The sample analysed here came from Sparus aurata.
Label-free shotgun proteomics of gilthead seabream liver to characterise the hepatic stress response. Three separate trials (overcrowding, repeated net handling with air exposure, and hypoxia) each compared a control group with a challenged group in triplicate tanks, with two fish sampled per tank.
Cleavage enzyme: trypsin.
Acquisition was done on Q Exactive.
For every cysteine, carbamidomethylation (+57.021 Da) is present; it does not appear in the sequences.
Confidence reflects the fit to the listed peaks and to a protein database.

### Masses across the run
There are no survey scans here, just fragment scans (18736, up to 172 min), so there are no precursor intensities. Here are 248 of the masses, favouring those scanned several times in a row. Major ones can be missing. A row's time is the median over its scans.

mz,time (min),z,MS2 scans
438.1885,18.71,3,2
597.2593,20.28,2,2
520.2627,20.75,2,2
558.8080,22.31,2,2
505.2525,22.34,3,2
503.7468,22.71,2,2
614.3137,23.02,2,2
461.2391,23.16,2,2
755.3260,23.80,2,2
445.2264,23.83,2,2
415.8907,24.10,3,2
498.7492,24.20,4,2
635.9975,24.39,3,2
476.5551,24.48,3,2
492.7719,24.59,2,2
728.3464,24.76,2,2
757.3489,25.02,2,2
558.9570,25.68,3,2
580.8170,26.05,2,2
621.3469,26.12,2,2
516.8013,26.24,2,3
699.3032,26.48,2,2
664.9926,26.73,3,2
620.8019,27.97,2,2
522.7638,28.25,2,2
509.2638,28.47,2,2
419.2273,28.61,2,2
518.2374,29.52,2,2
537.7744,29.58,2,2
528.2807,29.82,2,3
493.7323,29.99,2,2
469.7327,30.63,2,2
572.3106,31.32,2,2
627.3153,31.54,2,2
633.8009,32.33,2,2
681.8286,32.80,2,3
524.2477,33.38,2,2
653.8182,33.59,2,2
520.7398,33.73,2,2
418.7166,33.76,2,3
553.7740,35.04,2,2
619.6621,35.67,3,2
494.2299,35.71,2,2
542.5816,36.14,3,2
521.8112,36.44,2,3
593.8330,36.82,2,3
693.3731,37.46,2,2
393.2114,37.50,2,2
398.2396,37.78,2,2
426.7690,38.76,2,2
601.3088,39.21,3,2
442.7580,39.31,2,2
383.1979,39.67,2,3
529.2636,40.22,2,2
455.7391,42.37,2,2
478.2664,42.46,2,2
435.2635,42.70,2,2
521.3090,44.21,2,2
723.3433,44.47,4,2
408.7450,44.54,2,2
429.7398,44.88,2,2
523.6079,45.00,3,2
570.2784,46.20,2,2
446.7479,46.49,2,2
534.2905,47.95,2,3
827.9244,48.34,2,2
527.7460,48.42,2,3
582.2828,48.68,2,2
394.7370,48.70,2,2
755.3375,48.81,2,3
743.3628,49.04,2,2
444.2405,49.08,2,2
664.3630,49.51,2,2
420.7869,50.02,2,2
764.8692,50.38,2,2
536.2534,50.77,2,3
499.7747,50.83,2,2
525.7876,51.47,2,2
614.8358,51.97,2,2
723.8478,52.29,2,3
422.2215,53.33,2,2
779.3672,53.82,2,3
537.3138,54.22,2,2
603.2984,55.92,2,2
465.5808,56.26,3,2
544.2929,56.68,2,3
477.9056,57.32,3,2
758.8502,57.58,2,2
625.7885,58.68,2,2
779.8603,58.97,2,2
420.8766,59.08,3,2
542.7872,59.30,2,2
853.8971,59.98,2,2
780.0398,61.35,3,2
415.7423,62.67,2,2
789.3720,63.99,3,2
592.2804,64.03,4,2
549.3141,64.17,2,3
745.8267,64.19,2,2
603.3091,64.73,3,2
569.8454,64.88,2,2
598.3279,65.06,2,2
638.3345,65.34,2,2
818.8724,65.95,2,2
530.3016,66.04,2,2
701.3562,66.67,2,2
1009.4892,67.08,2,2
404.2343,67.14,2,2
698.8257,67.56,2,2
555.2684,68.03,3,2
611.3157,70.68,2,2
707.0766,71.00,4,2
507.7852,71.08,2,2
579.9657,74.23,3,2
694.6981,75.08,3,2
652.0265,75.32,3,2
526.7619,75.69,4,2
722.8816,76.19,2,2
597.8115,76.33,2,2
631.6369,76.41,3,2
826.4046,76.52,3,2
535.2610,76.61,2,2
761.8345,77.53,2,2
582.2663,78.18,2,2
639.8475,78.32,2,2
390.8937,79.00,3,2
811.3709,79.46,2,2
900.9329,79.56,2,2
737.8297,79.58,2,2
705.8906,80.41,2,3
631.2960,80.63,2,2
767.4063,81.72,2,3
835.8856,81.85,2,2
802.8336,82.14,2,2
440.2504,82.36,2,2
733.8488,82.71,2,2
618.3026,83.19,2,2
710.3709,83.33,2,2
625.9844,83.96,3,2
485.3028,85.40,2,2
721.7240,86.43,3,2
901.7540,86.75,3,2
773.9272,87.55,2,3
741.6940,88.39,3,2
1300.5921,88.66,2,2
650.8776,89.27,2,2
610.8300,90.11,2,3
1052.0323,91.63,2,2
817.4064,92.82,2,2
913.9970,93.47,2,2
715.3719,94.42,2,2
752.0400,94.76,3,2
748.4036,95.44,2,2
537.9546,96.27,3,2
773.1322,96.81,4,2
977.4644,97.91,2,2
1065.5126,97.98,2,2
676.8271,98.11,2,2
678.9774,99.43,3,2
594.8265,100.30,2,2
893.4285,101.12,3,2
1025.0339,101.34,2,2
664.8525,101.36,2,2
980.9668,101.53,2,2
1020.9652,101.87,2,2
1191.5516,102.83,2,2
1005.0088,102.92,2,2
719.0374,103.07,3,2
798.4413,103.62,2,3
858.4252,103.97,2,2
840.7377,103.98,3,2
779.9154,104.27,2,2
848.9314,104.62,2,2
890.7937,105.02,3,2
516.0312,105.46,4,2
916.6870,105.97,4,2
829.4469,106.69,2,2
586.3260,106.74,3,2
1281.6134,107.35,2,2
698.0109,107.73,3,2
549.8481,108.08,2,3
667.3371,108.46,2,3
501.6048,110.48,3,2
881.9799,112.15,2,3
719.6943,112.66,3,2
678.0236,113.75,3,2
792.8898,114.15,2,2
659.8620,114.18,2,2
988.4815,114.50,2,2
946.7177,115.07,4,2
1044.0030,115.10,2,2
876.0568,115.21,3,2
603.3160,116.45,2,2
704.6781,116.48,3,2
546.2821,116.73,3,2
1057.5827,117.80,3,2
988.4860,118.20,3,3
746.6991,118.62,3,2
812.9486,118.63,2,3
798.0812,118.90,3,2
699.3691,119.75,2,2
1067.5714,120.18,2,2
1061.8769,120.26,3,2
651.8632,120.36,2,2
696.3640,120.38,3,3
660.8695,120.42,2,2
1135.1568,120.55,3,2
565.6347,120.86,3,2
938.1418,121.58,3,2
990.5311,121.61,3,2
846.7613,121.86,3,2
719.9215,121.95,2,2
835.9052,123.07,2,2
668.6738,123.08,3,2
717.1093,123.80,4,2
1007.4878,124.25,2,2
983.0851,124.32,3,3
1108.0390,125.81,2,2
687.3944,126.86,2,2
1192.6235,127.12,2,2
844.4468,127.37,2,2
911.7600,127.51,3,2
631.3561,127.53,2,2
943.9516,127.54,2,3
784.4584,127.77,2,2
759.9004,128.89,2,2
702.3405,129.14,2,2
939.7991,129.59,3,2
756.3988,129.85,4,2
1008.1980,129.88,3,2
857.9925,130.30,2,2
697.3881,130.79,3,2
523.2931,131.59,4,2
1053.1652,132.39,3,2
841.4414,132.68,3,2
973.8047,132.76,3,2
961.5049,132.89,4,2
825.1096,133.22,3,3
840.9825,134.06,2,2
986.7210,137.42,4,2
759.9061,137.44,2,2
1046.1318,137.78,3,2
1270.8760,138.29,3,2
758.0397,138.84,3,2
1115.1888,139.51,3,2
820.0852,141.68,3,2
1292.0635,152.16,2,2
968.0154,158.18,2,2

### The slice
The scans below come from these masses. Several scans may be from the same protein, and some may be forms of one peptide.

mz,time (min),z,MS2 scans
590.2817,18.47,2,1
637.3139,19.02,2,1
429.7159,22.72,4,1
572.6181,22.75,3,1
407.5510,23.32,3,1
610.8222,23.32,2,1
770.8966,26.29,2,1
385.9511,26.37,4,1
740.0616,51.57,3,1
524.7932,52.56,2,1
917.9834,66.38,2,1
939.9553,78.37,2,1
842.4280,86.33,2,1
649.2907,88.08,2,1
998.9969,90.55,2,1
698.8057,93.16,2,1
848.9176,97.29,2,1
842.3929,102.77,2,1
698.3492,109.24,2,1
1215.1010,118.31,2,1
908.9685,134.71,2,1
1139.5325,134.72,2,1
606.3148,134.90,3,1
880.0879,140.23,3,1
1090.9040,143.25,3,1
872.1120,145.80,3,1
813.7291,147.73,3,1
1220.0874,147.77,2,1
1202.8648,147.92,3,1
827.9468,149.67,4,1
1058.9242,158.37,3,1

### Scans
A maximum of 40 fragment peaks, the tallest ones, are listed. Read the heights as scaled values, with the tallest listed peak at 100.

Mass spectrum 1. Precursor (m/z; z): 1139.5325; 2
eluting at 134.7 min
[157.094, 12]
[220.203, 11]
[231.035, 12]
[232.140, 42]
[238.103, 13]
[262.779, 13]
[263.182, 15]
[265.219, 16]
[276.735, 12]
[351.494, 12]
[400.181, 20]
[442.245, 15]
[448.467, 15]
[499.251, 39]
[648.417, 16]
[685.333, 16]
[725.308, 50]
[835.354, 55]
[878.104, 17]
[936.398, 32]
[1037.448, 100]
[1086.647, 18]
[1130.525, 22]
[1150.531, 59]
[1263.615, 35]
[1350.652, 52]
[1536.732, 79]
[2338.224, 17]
Assigned peaks: y2 +GR (232.14) | y8 (835.35) | y9 +T (936.40) | y10 +T (1037.45) | y11 +I (1150.53) | y12 +L (1263.62) | y13 +S (1350.65) | y14 +W (1536.73) | b7-NH3 (725.31) | precursor-H2O 2+ (1130.53) | int PSTN (400.18) | int PSTNV (499.25) | int PSTNVW (685.33)
Possible identities:
- QDPSTNVWSLITTGTTNDDGR: fairly high
Protein: 5-hydroxyisourate hydrolase (LOC115580264, A0A671UUY3)

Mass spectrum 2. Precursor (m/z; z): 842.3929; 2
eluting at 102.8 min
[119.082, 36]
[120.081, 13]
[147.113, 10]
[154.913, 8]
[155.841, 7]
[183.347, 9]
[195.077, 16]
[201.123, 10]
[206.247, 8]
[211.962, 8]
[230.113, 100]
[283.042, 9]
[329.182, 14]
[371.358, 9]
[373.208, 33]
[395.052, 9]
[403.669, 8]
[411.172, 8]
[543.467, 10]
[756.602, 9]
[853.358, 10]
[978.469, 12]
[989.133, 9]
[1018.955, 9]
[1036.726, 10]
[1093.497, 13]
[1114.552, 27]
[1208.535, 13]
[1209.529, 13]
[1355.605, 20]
Assigned peaks: y1 +K (147.11) | y3 +PE (373.21) | y8 (978.47) | y9 +D (1093.50) | y10 +N[Deamidated] (1208.54) | y11 +F (1355.61) | b2 +TQ (230.11) | b3 +V (329.18) | b7 (853.36) | imm F (120.08) | y10 M+1 (1209.53)
Possible identities:
- TQVFN[Deamidated]DFSELEPEK: high
Protein: Alpha-1,4 glucan phosphorylase (PYGL, A0A671WEA0)

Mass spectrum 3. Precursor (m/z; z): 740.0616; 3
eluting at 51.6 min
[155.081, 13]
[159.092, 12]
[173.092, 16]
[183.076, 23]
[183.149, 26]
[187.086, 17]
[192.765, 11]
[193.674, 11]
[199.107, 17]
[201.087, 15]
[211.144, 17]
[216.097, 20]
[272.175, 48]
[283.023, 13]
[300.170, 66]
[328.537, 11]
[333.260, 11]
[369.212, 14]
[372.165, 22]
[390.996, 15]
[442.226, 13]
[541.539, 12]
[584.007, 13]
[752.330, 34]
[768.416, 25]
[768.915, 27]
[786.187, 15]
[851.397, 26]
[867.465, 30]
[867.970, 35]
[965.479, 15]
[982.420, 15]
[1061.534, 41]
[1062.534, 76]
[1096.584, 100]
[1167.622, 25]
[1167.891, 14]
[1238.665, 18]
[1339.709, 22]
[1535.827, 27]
Assigned peaks: y10 (1096.58) | y11 +A (1167.62) | y12 +A (1238.67) | y13 +T (1339.71) | y15 +PV (1535.83) | y15 2+ (768.42) | y17 2+ +PT (867.47) | b2 +LW (300.17) | a2 (272.18) | int PVTA (369.21) | int WGQ (372.17) | imm W (159.09) | y15 2+ M+1 (768.92) | y17 2+ M+1 (867.97)
Possible identities:
- LWGQPTPVTAAPANQQRPASK: fairly high
Protein: Allantoate amidinohydrolase (S4W3N7)

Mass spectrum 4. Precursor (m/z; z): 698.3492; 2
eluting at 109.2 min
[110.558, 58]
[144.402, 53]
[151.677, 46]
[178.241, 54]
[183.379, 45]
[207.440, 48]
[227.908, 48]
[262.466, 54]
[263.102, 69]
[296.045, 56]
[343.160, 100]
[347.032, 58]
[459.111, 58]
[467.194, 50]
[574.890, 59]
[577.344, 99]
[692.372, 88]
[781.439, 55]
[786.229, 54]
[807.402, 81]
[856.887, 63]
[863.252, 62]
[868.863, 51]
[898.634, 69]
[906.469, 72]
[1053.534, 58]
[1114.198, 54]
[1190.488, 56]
Assigned peaks: y5 (577.34) | y6 +D (692.37) | y7 +D (807.40) | y8 +V (906.47) | y9 +F (1053.53) | b3 +LND (343.16)
Possible identities:
- LNDFVDDAAFIR: fairly high
Protein: Alpha-1,4 glucan phosphorylase (PYGL, A0A671WEA0)

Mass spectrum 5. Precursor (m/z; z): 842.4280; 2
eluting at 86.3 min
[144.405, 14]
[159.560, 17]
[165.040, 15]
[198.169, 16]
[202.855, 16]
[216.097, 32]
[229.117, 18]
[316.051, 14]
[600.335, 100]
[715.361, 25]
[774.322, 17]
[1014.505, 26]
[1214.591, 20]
Assigned peaks: y5 (600.34) | y6 +D (715.36) | y9 +AEV (1014.51) | y11 +EA (1214.59) | b2 +VE (229.12)
Possible identities:
- VEAGIEAAEVDPLQDK: fairly high
Protein: Family with sequence similarity 210 member Ab (FAM210A, A0A671VKK7)

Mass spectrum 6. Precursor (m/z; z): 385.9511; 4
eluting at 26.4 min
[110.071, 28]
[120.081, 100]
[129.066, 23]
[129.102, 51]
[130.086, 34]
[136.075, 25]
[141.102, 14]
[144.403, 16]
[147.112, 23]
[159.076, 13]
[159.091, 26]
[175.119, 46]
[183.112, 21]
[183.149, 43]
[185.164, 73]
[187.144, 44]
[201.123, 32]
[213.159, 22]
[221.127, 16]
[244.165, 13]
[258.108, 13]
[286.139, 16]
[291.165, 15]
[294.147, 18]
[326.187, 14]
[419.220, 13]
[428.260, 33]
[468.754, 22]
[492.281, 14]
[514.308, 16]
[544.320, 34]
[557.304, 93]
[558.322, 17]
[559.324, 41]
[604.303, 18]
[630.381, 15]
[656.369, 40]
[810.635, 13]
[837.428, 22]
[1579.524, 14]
Assigned peaks: y1 +K (147.11) | y4 +RPN (514.31) | y5 2+ +H (326.19) | y7 +DA (837.43) | y7 2+ (419.22) | y8 2+ +V (468.75) | b2 +AG (129.07) | b3 +E (258.11) | y1-H2O (129.10) | y1-NH3 (130.09) | int GEV (286.14) | imm H (110.07) | imm F (120.08)
Possible identities:
- AGEVTFVDAHRPNK: high
Protein: Serine/arginine-rich splicing factor 5 (srsf5a, A0A671YNW8)

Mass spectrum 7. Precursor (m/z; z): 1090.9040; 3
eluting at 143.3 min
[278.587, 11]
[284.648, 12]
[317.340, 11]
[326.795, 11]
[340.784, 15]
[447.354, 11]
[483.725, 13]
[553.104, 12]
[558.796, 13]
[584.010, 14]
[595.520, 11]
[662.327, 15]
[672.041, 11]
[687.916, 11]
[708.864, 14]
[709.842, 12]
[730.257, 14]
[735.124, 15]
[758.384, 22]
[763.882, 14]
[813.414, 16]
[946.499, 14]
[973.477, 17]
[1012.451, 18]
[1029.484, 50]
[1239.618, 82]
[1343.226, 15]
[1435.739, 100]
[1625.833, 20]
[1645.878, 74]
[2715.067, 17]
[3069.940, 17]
Assigned peaks: y11 (1239.62) | y13 +PV (1435.74) | y15 +PI (1645.88) | b6 (758.38) | b14 2+ (763.88) | b15 +V (1625.83) | b15 2+ (813.41) | y9-NH3 (1012.45)
Possible identities:
- KYTHEVDVGQVGVNVPIPVPLPMFSFTGSR: low
Protein: Methylmalonate-semialdehyde/malonate-semialdehyde dehydrogenase [acylating], mitochondrial (ALDH6A1, A0A671UE45), if the peptide is right

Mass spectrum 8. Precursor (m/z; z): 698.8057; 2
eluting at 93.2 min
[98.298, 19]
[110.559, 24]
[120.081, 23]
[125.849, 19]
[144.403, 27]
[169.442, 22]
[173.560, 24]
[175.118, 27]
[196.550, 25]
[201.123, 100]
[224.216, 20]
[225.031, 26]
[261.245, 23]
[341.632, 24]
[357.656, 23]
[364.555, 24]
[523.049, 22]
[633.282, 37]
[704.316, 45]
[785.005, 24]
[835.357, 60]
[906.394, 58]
Assigned peaks: y1 +R (175.12) | y5 (633.28) | y6 +A (704.32) | y8 +AM (906.39) | b8 (835.36) | a2 (201.12) | imm F (120.08)
Possible identities:
- DIDFAMAAEEER: fairly high
Protein: Adenylosuccinate lyase (ADSL, A0A671WJR6)

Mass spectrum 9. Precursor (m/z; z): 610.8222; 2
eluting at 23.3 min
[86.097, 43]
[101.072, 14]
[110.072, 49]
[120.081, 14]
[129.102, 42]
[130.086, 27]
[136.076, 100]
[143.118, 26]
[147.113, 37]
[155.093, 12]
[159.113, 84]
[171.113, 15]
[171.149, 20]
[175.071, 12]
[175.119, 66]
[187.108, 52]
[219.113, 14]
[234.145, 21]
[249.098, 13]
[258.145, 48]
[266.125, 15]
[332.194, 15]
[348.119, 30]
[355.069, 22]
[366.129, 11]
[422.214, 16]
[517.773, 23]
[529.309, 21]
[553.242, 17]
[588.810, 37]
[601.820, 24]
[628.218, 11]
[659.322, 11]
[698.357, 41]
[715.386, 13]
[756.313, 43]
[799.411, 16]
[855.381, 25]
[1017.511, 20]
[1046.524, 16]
Assigned peaks: y1 +R (175.12) | y6 (715.39) | y9 2+ +AFT (517.77) | b2 +SV (187.11) | b3 +A (258.15) | b10 (1046.52) | y6-NH3 (698.36) | y7-NH3 (799.41) | y9-NH3 (1017.51) | a2 (159.11) | precursor-H2O 2+ (601.82) | imm F (120.08)
Possible identities:
- SVAFTPTRGER: fairly high
Protein: Beta-2-microglobulin (LOC115595308, A0A671TNM3)

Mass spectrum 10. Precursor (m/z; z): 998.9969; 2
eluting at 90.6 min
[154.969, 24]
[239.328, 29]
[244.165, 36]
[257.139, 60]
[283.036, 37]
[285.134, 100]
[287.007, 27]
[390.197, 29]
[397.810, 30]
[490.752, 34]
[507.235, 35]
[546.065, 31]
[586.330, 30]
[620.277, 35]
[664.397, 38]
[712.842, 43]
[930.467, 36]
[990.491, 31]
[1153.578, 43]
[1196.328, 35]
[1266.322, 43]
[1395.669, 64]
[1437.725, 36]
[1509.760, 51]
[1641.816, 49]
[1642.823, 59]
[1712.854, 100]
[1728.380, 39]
Assigned peaks: nothing assigned
Possible identities: unidentified

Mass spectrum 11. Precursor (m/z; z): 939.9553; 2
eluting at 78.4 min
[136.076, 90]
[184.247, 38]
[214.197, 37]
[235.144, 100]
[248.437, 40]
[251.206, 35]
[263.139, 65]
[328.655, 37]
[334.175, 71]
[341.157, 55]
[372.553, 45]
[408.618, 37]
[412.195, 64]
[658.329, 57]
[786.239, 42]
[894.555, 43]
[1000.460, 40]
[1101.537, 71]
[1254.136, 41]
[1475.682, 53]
Assigned peaks: y3 +NHA (341.16) | y4 +A (412.20) | y6 +FV (658.33) | y11 (1101.54) | b2 +YV (263.14) | b3 +A (334.18) | a2 (235.14) | imm Y (136.08)
Possible identities:
- YVAAGSSAAGGESLFVANHA: fairly high
Protein: Fructose-bisphosphate aldolase (ALDOA, A0A671YH82)

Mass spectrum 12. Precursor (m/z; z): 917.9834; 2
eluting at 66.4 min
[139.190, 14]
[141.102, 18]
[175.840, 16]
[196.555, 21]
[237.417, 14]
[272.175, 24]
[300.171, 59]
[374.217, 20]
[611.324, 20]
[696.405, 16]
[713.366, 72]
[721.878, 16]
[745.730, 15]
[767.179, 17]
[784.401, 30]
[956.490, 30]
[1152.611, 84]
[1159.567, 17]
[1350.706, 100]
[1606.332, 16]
Compared with scan 3, the neutral mass is about 383.21 Da lighter. The peaks in common include scan 3's b2. Shifted by that mass: scan 3's y10 to 713.37 (y6 here), y11 to 784.40 (y7 here), y13 to 956.49 (y9 here), y15 to 1152.61 (y11 here).
Assigned peaks: y6 (713.37) | y7 +A (784.40) | y9 +TA (956.49) | y11 +PV (1152.61) | y13 +PT (1350.71) | b2 +LW (300.17) | a2 (272.18)
Possible identities:
- LWGQPTPVTAAPANQQR: fairly high
Protein: Allantoate amidinohydrolase (S4W3N7)

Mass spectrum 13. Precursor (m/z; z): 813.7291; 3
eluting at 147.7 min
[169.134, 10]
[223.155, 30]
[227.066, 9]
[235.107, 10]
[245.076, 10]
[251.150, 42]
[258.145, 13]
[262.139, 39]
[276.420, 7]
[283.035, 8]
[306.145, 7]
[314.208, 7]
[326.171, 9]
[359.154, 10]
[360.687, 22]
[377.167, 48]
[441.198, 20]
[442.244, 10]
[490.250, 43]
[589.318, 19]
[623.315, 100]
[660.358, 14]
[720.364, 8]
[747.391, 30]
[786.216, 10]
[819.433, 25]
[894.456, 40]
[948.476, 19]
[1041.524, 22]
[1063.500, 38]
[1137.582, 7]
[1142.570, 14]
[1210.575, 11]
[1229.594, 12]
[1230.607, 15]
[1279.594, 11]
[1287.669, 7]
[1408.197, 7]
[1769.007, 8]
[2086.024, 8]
Assigned peaks: y2 +DK (262.14) | y3 +D (377.17) | y4 +I (490.25) | y5 +V (589.32) | y6 +A (660.36) | y7 +S (747.39) | y8 +F (894.46) | y9 +F (1041.52) | y10 +T (1142.57) | y11 +S (1229.59) | b2 +HI (251.15) | b6 (623.32) | b7 +P (720.36) | b7 2+ (360.69) | b8 +V (819.43) | b9 +E (948.48) | b10 +D (1063.50) | b11 +F (1210.58) | y3-H2O (359.15) | b12-H2O (1279.59) | a2 (223.16) | int ED-H2O (227.07) | int FS (235.11) | int ED (245.08) | int TVG (258.15) | int FSA (306.15) | int ITV (314.21) | int PVE (326.17) | int DPVE (441.20) | y11 M+1 (1230.61)
Possible identities:
- HITVGDPVEDFSTFFSAVIDDK: high
Protein: L-glutamate gamma-semialdehyde dehydrogenase (ALDH4A1, A0A671VPN3)

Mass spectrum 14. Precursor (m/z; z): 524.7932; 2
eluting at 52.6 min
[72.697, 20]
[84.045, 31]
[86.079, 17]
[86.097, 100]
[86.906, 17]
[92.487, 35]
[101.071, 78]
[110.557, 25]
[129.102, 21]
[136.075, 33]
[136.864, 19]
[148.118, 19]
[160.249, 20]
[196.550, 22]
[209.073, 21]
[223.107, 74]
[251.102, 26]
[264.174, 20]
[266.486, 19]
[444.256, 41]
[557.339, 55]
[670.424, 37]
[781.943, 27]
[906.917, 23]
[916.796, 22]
Assigned peaks: y4 (444.26) | y5 +I (557.34) | y6 +I (670.42) | b2 +SY (251.10) | a2 (223.11) | imm Q-NH3 (84.05) | imm L/I (86.10) | imm Q (101.07) | imm Y (136.08)
Possible identities:
- SYQIIATPR: high
Protein: Cytochrome P450, family 2, subfamily Y, polypeptide 3 (LOC115575969, A0A671WT51)

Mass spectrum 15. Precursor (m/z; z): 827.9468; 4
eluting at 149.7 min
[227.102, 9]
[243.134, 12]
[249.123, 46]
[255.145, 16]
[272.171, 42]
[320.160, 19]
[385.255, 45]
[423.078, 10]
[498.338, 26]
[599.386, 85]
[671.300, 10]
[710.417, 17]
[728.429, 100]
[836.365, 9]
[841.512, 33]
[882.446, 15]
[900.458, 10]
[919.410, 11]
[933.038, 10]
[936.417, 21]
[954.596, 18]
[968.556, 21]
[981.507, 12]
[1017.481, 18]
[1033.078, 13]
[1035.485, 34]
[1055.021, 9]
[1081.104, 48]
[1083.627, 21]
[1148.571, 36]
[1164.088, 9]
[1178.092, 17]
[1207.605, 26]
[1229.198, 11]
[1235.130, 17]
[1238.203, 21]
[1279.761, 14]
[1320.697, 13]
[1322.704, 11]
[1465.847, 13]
Assigned peaks: y2 +PR (272.17) | y3 +L (385.26) | y4 +L (498.34) | y5 +T (599.39) | y6 +E (728.43) | y7 +L (841.51) | y8 +L (954.60) | y9 +E (1083.63) | y11 +PV (1279.76) | y12 +W (1465.85) | y18 2+ (1081.10) | b2 +TF (249.12) | b3 +A (320.16) | b8 (936.42) | b9 +V (1035.49) | b10 +L (1148.57) | b20 2+ (1178.09) | y2-NH3 (255.15) | y6-H2O (710.42) | y21-NH3 2+ (1229.20) | b9-H2O (1017.48) | b18-H2O 2+ (1055.02) | int PE (227.10) | int LE (243.13)
Possible identities:
- TFAYTNHTVLPEALERWPVELLETLLPR: high
Protein: Alpha-1,4 glucan phosphorylase (PYGL, A0A671WEA0)

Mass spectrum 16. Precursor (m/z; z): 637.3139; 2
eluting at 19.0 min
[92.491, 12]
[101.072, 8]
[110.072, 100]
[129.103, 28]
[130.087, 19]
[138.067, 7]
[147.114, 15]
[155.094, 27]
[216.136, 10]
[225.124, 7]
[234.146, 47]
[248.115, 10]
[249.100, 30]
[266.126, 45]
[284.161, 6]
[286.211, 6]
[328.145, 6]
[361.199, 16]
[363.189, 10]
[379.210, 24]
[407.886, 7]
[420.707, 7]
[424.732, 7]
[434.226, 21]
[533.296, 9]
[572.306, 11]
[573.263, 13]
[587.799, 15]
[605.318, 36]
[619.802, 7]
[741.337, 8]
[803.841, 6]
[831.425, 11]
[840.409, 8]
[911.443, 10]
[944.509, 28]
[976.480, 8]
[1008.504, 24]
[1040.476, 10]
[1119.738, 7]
Assigned peaks: y1 +K (147.11) | y2 +S (234.15) | y3 +E (363.19) | y4 +A (434.23) | y5 +V (533.30) | y9 (1008.50) | b2 +HQ (266.13) | b3 +I (379.21) | b6 +SM[Oxidation]Q (741.34) | b7 +V (840.41) | b7 2+ (420.71) | b8 +A (911.44) | b9 +E (1040.48) | y1-H2O (129.10) | y1-NH3 (130.09) | y2-H2O (216.14) | y8-CH4SO (831.43) | y9-CH4SO (944.51) | b2-H2O (248.12) | b2-NH3 (249.10) | b3-H2O (361.20) | precursor-CH4SO 2+ (605.32) | imm Q (101.07) | imm H (110.07)
Possible identities:
- HQISM[Oxidation]QVAESK: high
Protein: 1-acylglycerol-3-phosphate O-acyltransferase 3 (AGPAT3, A0A671XDA4)

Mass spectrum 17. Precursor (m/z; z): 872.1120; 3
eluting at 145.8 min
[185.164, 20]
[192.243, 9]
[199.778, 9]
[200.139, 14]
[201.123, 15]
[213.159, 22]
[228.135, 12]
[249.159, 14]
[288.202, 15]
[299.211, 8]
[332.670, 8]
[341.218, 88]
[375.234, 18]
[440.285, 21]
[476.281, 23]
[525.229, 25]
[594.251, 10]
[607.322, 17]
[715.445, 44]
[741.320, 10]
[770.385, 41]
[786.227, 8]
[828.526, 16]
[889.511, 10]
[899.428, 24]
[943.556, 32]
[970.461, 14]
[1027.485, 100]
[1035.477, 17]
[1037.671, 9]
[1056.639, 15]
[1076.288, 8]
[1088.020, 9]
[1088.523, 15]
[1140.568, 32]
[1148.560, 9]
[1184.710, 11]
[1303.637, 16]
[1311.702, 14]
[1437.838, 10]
Assigned peaks: y3 +TVR (375.23) | y4 +T (476.28) | y5 +M (607.32) | y6 +Y (770.39) | y7 +E (899.43) | y8 +A (970.46) | y9 +G (1027.49) | y10 +L (1140.57) | y11 +Y (1303.64) | y19 2+ (1088.02) | b2 +LV (213.16) | b3 +Q (341.22) | b4 +V (440.29) | b12 (1311.70) | a2 (185.16) | int VQ-CO (200.14) | int VQ (228.14) | int PPNTD (525.23) | y19 2+ M+1 (1088.52)
Possible identities:
- LVQVPPNTDSFLYLGAEYMTTVR: high
Protein: Serotransferrin (Tf, F2YLA1)
Further peaks fit a co-eluting peptide: TVSNPSVTVEDAVEQIDIGGVTLLR, 3+, precursor 871.47. Ions: b2 (201.12) | y2 (288.20) | y7 (715.45) | y8 (828.53) | y9 (943.56) | y10 (1056.64)

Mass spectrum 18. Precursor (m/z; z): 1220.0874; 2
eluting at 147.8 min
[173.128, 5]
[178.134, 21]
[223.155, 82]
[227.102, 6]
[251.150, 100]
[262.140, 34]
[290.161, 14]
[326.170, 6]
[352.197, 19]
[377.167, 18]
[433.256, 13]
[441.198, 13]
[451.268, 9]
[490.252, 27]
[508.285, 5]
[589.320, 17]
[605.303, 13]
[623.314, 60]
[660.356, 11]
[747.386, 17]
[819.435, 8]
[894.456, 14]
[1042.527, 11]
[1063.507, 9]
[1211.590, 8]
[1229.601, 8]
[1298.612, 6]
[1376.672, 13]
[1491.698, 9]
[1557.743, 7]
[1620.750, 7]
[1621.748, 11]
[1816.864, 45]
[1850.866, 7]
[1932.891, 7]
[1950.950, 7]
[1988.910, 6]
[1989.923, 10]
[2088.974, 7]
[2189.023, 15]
Same neutral mass as scan 13, in a different charge state and at about the same time. The peaks in common include that scan's y2, y3, y4, y5, y6, y7, y8 and y11.
Assigned peaks: y2 +DK (262.14) | y3 +D (377.17) | y4 +I (490.25) | y5 +V (589.32) | y6 +A (660.36) | y7 +S (747.39) | y8 +F (894.46) | y11 +STF (1229.60) | y12 +F (1376.67) | y13 +D (1491.70) | y14 +E (1620.75) | y16 +PV (1816.86) | y18 +GD (1988.91) | y20 +TV (2189.02) | b2 +HI (251.15) | b3 +T (352.20) | b4 +V (451.27) | b5 +G (508.29) | b6 +D (623.31) | b8 +PV (819.44) | b10 +ED (1063.51) | b17 (1850.87) | b4-H2O (433.26) | b6-H2O (605.30) | a2 (223.16) | int PVE (326.17) | int DPVE (441.20) | y14 M+1 (1621.75) | y18 M+1 (1989.92)
Possible identities:
- HITVGDPVEDFSTFFSAVIDDK: high
Protein: L-glutamate gamma-semialdehyde dehydrogenase (ALDH4A1, A0A671VPN3)

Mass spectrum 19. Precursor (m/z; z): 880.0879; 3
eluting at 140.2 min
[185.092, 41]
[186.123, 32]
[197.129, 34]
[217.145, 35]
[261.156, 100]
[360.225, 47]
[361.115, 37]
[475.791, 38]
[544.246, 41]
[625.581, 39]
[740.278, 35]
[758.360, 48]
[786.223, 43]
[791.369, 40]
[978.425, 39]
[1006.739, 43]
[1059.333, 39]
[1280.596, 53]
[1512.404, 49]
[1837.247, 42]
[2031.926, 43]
Assigned peaks: y3 +GGK (261.16) | y4 +V (360.23) | y8 (791.37) | y12 (1280.60) | b8 (758.36) | y2-H2O (186.12) | b2-H2O (185.09) | int ACE (361.12)
Possible identities:
- TTVNAAAEPDFLQFNDLACEAVGGK: low
Protein: Allantoate amidinohydrolase (S4W3N7), if the peptide is right

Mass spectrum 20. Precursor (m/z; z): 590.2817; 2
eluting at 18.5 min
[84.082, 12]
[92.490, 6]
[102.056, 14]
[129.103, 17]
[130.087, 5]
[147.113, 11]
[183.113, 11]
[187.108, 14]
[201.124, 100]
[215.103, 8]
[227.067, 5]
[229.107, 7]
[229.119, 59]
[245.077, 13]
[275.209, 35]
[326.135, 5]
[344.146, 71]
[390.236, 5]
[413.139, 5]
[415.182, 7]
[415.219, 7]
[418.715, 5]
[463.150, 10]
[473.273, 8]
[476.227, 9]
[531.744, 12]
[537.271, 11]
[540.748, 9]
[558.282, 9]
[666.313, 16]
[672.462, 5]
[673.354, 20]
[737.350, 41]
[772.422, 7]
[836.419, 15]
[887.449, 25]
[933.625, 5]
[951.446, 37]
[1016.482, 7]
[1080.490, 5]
Assigned peaks: y1 +K (147.11) | y2 +K (275.21) | y3 +D (390.24) | y4 +M[Oxidation] (537.27) | y5 +E (666.31) | y6 +A (737.35) | y7 +V (836.42) | y7 2+ (418.72) | y8 +D (951.45) | y8 2+ (476.23) | y9 +E (1080.49) | y9 2+ (540.75) | b2 +VE (229.12) | b3 +D (344.15) | y1-H2O (129.10) | y1-NH3 (130.09) | y4-CH4SO (473.27) | y6-CH4SO (673.35) | y7-CH4SO (772.42) | y8-CH4SO (887.45) | y9-H2O 2+ (531.74) | b3-H2O (326.14) | a2 (201.12) | precursor-CH4SO 2+ (558.28) | int DV-CO (187.11) | int DV (215.10) | int ED-H2O (227.07) | int ED (245.08) | int EDVA (415.18) | int AEM[Oxidation]D (463.15) | imm K-NH3 (84.08) | imm E (102.06)
Possible identities:
- VEDVAEM[Oxidation]DKK: high
Protein: Alpha-1,4 glucan phosphorylase (PYGL, A0A671WEA0)

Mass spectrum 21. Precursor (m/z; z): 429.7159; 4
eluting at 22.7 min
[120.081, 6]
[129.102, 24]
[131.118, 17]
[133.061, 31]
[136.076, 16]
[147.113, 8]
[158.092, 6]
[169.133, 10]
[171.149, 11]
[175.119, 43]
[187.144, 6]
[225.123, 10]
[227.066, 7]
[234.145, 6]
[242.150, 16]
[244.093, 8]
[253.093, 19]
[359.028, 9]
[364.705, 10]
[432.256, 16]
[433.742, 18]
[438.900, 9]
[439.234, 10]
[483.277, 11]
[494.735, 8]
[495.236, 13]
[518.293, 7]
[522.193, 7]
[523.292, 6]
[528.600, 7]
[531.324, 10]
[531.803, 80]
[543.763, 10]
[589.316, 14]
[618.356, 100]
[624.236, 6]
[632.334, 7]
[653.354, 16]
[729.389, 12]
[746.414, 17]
Assigned peaks: y1 +R (175.12) | y5 (653.35) | y7 2+ +GR (433.74) | y8 2+ +V (483.28) | y9 2+ +P (531.80) | y10 2+ +D (589.32) | y11 3+ +H (438.90) | b2 +DQ (244.09) | y1-NH3 (158.09) | y9-NH3 2+ (523.29) | b2-NH3 (227.07) | b5-NH3 (522.19) | y11 3+ M+1 (439.23)
Possible identities:
- DQSAHDPVGRPIMHR: high
Protein: Xanthine dehydrogenase/oxidase (LOC115577014, A0A671YSL1)

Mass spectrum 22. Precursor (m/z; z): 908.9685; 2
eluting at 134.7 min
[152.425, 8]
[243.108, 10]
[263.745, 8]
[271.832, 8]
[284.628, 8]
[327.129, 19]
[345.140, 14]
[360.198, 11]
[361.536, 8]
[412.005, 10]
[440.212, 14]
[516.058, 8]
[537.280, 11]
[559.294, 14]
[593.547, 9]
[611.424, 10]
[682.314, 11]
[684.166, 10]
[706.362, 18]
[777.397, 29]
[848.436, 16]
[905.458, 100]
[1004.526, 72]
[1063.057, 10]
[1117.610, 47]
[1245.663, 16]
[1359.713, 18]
Assigned peaks: y3 +GQR (360.20) | y6 +GAA (559.29) | y7 +F (706.36) | y8 +A (777.40) | y9 +A (848.44) | y10 +G (905.46) | y11 +V (1004.53) | y12 +L (1117.61) | y13 +Q (1245.66) | y14 +N (1359.71) | b3 +ENT (345.14) | b3-H2O (327.13) | b4-H2O (440.21) | b6-H2O (682.31) | int NQ (243.11)
Possible identities:
- ENTINQLVGAAFGAAGQR: low
- ENTLNQLVGAAFGAAGQR: low
These differ only by I and L, which have the same mass.
Protein: Methylmalonate-semialdehyde/malonate-semialdehyde dehydrogenase [acylating], mitochondrial (ALDH6A1, A0A671UE45)

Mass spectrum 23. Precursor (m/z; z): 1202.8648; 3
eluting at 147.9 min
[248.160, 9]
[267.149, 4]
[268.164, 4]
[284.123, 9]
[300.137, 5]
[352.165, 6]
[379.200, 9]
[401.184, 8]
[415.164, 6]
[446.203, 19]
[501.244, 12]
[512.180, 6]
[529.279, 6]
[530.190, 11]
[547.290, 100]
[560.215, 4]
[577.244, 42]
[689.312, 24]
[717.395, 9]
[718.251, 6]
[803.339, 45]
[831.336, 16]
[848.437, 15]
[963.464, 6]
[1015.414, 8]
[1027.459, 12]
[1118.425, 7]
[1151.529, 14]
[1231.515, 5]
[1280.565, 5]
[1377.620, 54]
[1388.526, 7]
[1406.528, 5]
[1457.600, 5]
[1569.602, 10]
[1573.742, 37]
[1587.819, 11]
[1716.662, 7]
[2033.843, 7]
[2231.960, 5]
Assigned peaks: y2 +TK (248.16) | y3 +M (379.20) | y5 +PA (547.29) | y7 +GI (717.40) | y8 +M (848.44) | y9 +D (963.46) | y11 +GM (1151.53) | y12 +E (1280.57) | y13 +P (1377.62) | y13 2+ (689.31) | y15 +PV (1573.74) | b4 (446.20) | b5 +M (577.24) | b7 +PE (803.34) | b9 +PD (1015.41) | b13 (1406.53) | b14 +Y (1569.60) | b15 +F (1716.66) | b18 +FGL (2033.84) | y5-H2O (529.28) | b3-H2O (300.14) | b5-NH3 (560.22) | b13-H2O (1388.53) | int GLP (268.16) | int PEG (284.12) | int FFG (352.17) | int PAMT (401.18) | int PEGM (415.16) | int PEGMD (530.19)
Possible identities:
- PGYQMPEPDGCSSYFFGLPVPEGMDMGIPAMTK: high
Protein: a variant or close relative of Group XIIB secretory phospholipase A2-like protein (PLA2G12B, A0A671TP37)

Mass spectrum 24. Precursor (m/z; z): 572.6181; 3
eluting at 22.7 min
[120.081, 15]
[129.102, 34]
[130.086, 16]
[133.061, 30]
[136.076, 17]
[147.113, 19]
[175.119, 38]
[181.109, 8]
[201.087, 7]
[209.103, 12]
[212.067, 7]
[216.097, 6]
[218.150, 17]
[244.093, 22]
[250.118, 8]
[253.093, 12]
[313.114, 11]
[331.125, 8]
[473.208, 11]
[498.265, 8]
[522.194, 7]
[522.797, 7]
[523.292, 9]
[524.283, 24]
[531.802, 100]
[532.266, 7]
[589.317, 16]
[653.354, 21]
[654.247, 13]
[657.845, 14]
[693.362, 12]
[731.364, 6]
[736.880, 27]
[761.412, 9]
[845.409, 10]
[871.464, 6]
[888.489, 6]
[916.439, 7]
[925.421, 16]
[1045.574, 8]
Same neutral mass as scan 21, at another charge and at about the same time. Shared peaks include that scan's b2, y1, y5, y9 2+ and y10 2+.
Assigned peaks: y1 +R (175.12) | y5 (653.35) | y9 2+ (531.80) | y10 2+ +D (589.32) | y11 2+ +H (657.85) | y12 2+ +A (693.36) | y13 2+ +S (736.88) | b2 +DQ (244.09) | b3 +S (331.13) | b6 +AHD (654.25) | y9-NH3 (1045.57) | y9-NH3 2+ (523.29) | b3-H2O (313.11) | b5-NH3 (522.19) | a2 (216.10) | int AH-CO (181.11) | int AH (209.10) | int HD (253.09)
Possible identities:
- DQSAHDPVGRPIMHR: high
Protein: Xanthine dehydrogenase/oxidase (LOC115577014, A0A671YSL1)

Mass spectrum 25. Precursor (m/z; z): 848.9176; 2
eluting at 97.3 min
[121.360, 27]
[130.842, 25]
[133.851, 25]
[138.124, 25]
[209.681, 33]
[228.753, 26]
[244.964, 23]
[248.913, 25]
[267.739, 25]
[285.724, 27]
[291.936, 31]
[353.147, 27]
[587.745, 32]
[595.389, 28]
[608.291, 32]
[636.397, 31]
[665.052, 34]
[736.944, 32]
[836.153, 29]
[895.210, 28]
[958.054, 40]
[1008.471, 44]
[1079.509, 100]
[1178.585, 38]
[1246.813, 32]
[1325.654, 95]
Assigned peaks: y9 (1008.47) | y10 +A (1079.51) | y11 +V (1178.59) | y12 +F (1325.65)
Possible identities:
- SAGGVFVADEVQTGFGR: fairly high
Protein: 5-phosphohydroxy-L-lysine phospho-lyase (PHYKPL, A0A671VI78)

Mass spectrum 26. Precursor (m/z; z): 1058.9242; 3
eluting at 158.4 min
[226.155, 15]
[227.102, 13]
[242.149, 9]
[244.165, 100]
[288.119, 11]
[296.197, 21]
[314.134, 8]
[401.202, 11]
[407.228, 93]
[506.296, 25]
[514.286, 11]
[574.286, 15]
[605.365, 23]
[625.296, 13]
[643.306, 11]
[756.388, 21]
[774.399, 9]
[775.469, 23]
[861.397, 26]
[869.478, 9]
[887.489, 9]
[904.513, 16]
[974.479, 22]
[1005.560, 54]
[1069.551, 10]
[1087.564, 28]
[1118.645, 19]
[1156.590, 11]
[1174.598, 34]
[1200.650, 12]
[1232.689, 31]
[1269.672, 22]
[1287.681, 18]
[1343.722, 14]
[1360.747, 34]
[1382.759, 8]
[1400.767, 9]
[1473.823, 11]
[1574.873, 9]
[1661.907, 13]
Assigned peaks: y2 +PK (244.17) | y3 +Y (407.23) | y4 +V (506.30) | y5 +V (605.37) | y7 +GL (775.47) | y8 +E (904.51) | y9 +T (1005.56) | y10 +I (1118.65) | y11 +N (1232.69) | y12 +Q (1360.75) | y13 +L (1473.82) | y14 +T (1574.87) | y15 +S (1661.91) | y25 2+ (1382.76) | b7 (774.40) | b8 +L (887.49) | b11 +TAD (1174.60) | b12 +I (1287.68) | b13 +I (1400.77) | y2-H2O (226.16) | y12-NH3 (1343.72) | b3-H2O (296.20) | b7-H2O (756.39) | b8-H2O (869.48) | b11-H2O (1156.59) | b12-H2O (1269.67) | int PE (227.10) | int LQ (242.15) | int TAD (288.12) | int PES (314.13) | int LTAD (401.20) | int PESFL (574.29)
Possible identities:
- ISLPESFLTADIILSTLQNITEGLVVYPK: high
Protein: Adenylosuccinate lyase (ADSL, A0A671WJR6)

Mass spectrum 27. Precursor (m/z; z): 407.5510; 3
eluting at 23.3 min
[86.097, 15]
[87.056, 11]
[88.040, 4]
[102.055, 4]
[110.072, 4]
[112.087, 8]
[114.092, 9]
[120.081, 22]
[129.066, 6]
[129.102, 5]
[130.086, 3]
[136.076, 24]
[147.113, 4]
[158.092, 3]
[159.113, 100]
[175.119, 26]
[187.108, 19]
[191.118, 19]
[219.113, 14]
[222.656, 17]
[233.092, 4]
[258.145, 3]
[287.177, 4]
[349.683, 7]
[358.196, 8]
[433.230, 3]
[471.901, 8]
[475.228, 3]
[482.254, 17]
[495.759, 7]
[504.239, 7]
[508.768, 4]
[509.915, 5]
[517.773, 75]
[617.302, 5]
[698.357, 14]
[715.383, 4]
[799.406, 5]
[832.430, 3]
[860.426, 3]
Same neutral mass as scan 9, in a different charge state and at about the same time. The peaks in common include that scan's b2, b3, y1, y6 and y9 2+.
Assigned peaks: y1 +R (175.12) | y6 (715.38) | y6 2+ (358.20) | y8 2+ +FT (482.25) | y9 2+ +A (517.77) | b2 +SV (187.11) | b3 +A (258.15) | y1-NH3 (158.09) | y6-NH3 (698.36) | y6-NH3 2+ (349.68) | y7-NH3 (799.41) | y9-H2O 2+ (508.77) | a2 (159.11) | int AF-CO (191.12) | int AF (219.11) | imm E (102.06) | imm R-NH3 (112.09) | imm F (120.08)
Possible identities:
- SVAFTPTRGER: fairly high
Protein: Beta-2-microglobulin (LOC115595308, A0A671TNM3)

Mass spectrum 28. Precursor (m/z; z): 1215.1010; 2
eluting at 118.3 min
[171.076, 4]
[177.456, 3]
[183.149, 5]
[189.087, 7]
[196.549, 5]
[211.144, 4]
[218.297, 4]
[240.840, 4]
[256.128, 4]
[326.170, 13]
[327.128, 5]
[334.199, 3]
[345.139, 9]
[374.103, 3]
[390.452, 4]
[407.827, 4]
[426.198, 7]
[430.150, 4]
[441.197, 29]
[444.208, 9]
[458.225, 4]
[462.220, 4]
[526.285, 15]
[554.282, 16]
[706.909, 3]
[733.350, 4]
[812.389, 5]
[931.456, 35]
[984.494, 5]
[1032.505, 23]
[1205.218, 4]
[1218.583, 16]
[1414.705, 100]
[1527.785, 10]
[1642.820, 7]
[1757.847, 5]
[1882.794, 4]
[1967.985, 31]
Assigned peaks: y8 (733.35) | y10 +PT (931.46) | y11 +T (1032.51) | y12 +W (1218.58) | y14 +PV (1414.71) | y15 +I (1527.79) | y16 +D (1642.82) | y17 +D (1757.85) | y19 +PL (1967.99) | y19 2+ (984.49) | b2 +TS (189.09) | b5 +SSV (462.22) | b2-H2O (171.08) | b4-H2O (345.14) | b5-H2O (444.21) | int PL-CO (183.15) | int PL (211.14) | int PLD (326.17) | int PLDD (441.20) | int PLDDI (554.28)
Possible identities:
- TSSSVPLDDIPVWTPTAGGSGQTR: fairly high
Protein: Mono-ADP ribosylhydrolase 1 (MACROD1, A0A671X1P6)

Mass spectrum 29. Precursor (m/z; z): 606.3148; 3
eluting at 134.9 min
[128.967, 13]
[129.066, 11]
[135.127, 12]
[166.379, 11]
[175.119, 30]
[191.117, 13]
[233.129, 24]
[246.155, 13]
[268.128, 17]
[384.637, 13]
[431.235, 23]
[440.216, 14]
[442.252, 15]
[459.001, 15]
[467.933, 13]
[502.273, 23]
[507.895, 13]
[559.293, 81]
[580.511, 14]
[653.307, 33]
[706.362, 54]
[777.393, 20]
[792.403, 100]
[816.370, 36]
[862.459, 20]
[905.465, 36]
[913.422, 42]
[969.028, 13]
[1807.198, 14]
Assigned peaks: y1 +R (175.12) | y4 +AGQ (431.24) | y5 +A (502.27) | y6 +G (559.29) | y7 +F (706.36) | y8 +A (777.39) | y10 +GA (905.47) | b4-H2O (440.22)
Possible identities:
- ENTINQLVGAAFGAAGQR: low
- ENTLNQLVGAAFGAAGQR: low
These differ only by I and L, which have the same mass.
Protein: Methylmalonate-semialdehyde/malonate-semialdehyde dehydrogenase [acylating], mitochondrial (ALDH6A1, A0A671UE45)

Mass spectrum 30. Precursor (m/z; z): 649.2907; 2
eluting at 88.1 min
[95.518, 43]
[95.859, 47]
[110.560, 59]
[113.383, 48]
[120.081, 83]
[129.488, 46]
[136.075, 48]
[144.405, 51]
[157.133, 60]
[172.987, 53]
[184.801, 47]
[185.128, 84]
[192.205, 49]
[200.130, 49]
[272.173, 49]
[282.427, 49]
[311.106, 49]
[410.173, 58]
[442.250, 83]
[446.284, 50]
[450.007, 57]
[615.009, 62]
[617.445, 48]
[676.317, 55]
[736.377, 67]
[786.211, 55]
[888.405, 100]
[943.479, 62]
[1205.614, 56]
Assigned peaks: y2 +PR (272.17) | y5 +SMW (676.32) | y7 +PD (888.41) | b2 +M[Oxidation]Y (311.11) | b3 +V (410.17) | imm Y (136.08)
Possible identities:
- M[Oxidation]YVPDSMWPR: fairly high
Protein: L-glutamate gamma-semialdehyde dehydrogenase (ALDH4A1, A0A671VPN3)

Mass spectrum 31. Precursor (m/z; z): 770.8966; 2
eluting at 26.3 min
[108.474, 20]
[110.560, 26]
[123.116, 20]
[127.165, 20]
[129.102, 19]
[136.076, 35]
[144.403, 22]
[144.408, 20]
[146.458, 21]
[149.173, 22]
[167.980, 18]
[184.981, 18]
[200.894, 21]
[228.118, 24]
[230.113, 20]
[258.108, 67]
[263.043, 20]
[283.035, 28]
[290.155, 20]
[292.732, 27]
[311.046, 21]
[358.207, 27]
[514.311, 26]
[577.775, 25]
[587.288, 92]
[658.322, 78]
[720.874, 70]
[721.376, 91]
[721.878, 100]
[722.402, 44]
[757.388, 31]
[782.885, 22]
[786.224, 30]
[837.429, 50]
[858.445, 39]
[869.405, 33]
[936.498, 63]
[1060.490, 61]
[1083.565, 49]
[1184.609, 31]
The same neutral mass as scan 6, in a different charge state and at about the same time. Shared peaks include that scan's b3, y4 and y7.
Assigned peaks: y3 +PNK (358.21) | y4 +R (514.31) | y6 +AH (722.40) | y7 +D (837.43) | y8 +V (936.50) | y9 +F (1083.57) | y10 +T (1184.61) | b3 +AGE (258.11) | y1-H2O (129.10) | a3 (230.11)
Possible identities:
- AGEVTFVDAHRPNK: high
Protein: Serine/arginine-rich splicing factor 5 (srsf5a, A0A671YNW8)

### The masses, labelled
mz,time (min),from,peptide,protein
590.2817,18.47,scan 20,VEDVAEM[Oxidation]DKK,PYGL
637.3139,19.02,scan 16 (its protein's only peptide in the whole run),HQISM[Oxidation]QVAESK,AGPAT3 (rests on one peptide)
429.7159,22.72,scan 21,DQSAHDPVGRPIMHR,Xanthine dehydrogenase/oxidase (A0A671YSL1)
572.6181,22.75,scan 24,DQSAHDPVGRPIMHR,Xanthine dehydrogenase/oxidase (A0A671YSL1)
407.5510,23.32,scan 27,SVAFTPTRGER,Beta-2-microglobulin (A0A671TNM3)
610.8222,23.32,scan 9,SVAFTPTRGER,Beta-2-microglobulin (A0A671TNM3)
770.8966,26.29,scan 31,AGEVTFVDAHRPNK,srsf5a
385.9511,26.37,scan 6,AGEVTFVDAHRPNK,srsf5a
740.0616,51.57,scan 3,LWGQPTPVTAAPANQQRPASK,Allantoate amidinohydrolase (S4W3N7)
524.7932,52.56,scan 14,SYQIIATPR,"Cytochrome P450, family 2, subfamily Y, polypeptide 3 (A0A671WT51)"
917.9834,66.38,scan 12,LWGQPTPVTAAPANQQR,Allantoate amidinohydrolase (S4W3N7)
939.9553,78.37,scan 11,YVAAGSSAAGGESLFVANHA,ALDOA
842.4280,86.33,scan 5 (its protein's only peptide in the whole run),VEAGIEAAEVDPLQDK,FAM210A (rests on one peptide)
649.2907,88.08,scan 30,M[Oxidation]YVPDSMWPR,ALDH4A1
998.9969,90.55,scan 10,unlabelled,-
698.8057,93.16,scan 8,DIDFAMAAEEER,ADSL
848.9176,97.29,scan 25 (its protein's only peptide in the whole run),SAGGVFVADEVQTGFGR,PHYKPL (rests on one peptide)
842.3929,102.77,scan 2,TQVFN[Deamidated]DFSELEPEK,PYGL
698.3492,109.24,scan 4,LNDFVDDAAFIR,PYGL
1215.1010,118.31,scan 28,TSSSVPLDDIPVWTPTAGGSGQTR,MACROD1
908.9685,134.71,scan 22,ENTINQLVGAAFGAAGQR (I or L uncertain),ALDH6A1
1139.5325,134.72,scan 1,QDPSTNVWSLITTGTTNDDGR,5-hydroxyisourate hydrolase (A0A671UUY3)
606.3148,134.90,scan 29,ENTINQLVGAAFGAAGQR (I or L uncertain),ALDH6A1
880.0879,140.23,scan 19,TTVNAAAEPDFLQFNDLACEAVGGK (uncertain),"Allantoate amidinohydrolase (S4W3N7), if the peptide is right"
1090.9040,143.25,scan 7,KYTHEVDVGQVGVNVPIPVPLPMFSFTGSR (uncertain),"ALDH6A1, if the peptide is right"
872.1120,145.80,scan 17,LVQVPPNTDSFLYLGAEYMTTVR,Serotransferrin (F2YLA1)
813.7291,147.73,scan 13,HITVGDPVEDFSTFFSAVIDDK,ALDH4A1
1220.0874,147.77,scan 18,HITVGDPVEDFSTFFSAVIDDK,ALDH4A1
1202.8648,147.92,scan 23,PGYQMPEPDGCSSYFFGLPVPEGMDMGIPAMTK,a variant or close relative of PLA2G12B
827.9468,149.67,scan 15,TFAYTNHTVLPEALERWPVELLETLLPR,PYGL
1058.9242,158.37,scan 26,ISLPESFLTADIILSTLQNITEGLVVYPK,ADSL

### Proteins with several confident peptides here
- Scans 2, 4, 15 and 20: 4 peptides of Alpha-1,4 glucan phosphorylase (PYGL, A0A671WEA0). These scans cover residues 370-397, 464-477, 520-531 and 714-723 of its 853 residues.
- Scans 3 and 12: 2 peptides of Allantoate amidinohydrolase (S4W3N7). These scans cover residues 378-398 of its 399 residues. Scan 19 may belong here too.
- Scans 8 and 26: 2 peptides of Adenylosuccinate lyase (ADSL, A0A671WJR6). These scans cover residues 91-102 and 359-387 of its 504 residues.
- Scans 13, 18 and 30: 2 peptides of L-glutamate gamma-semialdehyde dehydrogenase (ALDH4A1, A0A671VPN3). These scans cover residues 135-144 and 155-176 of its 344 residues.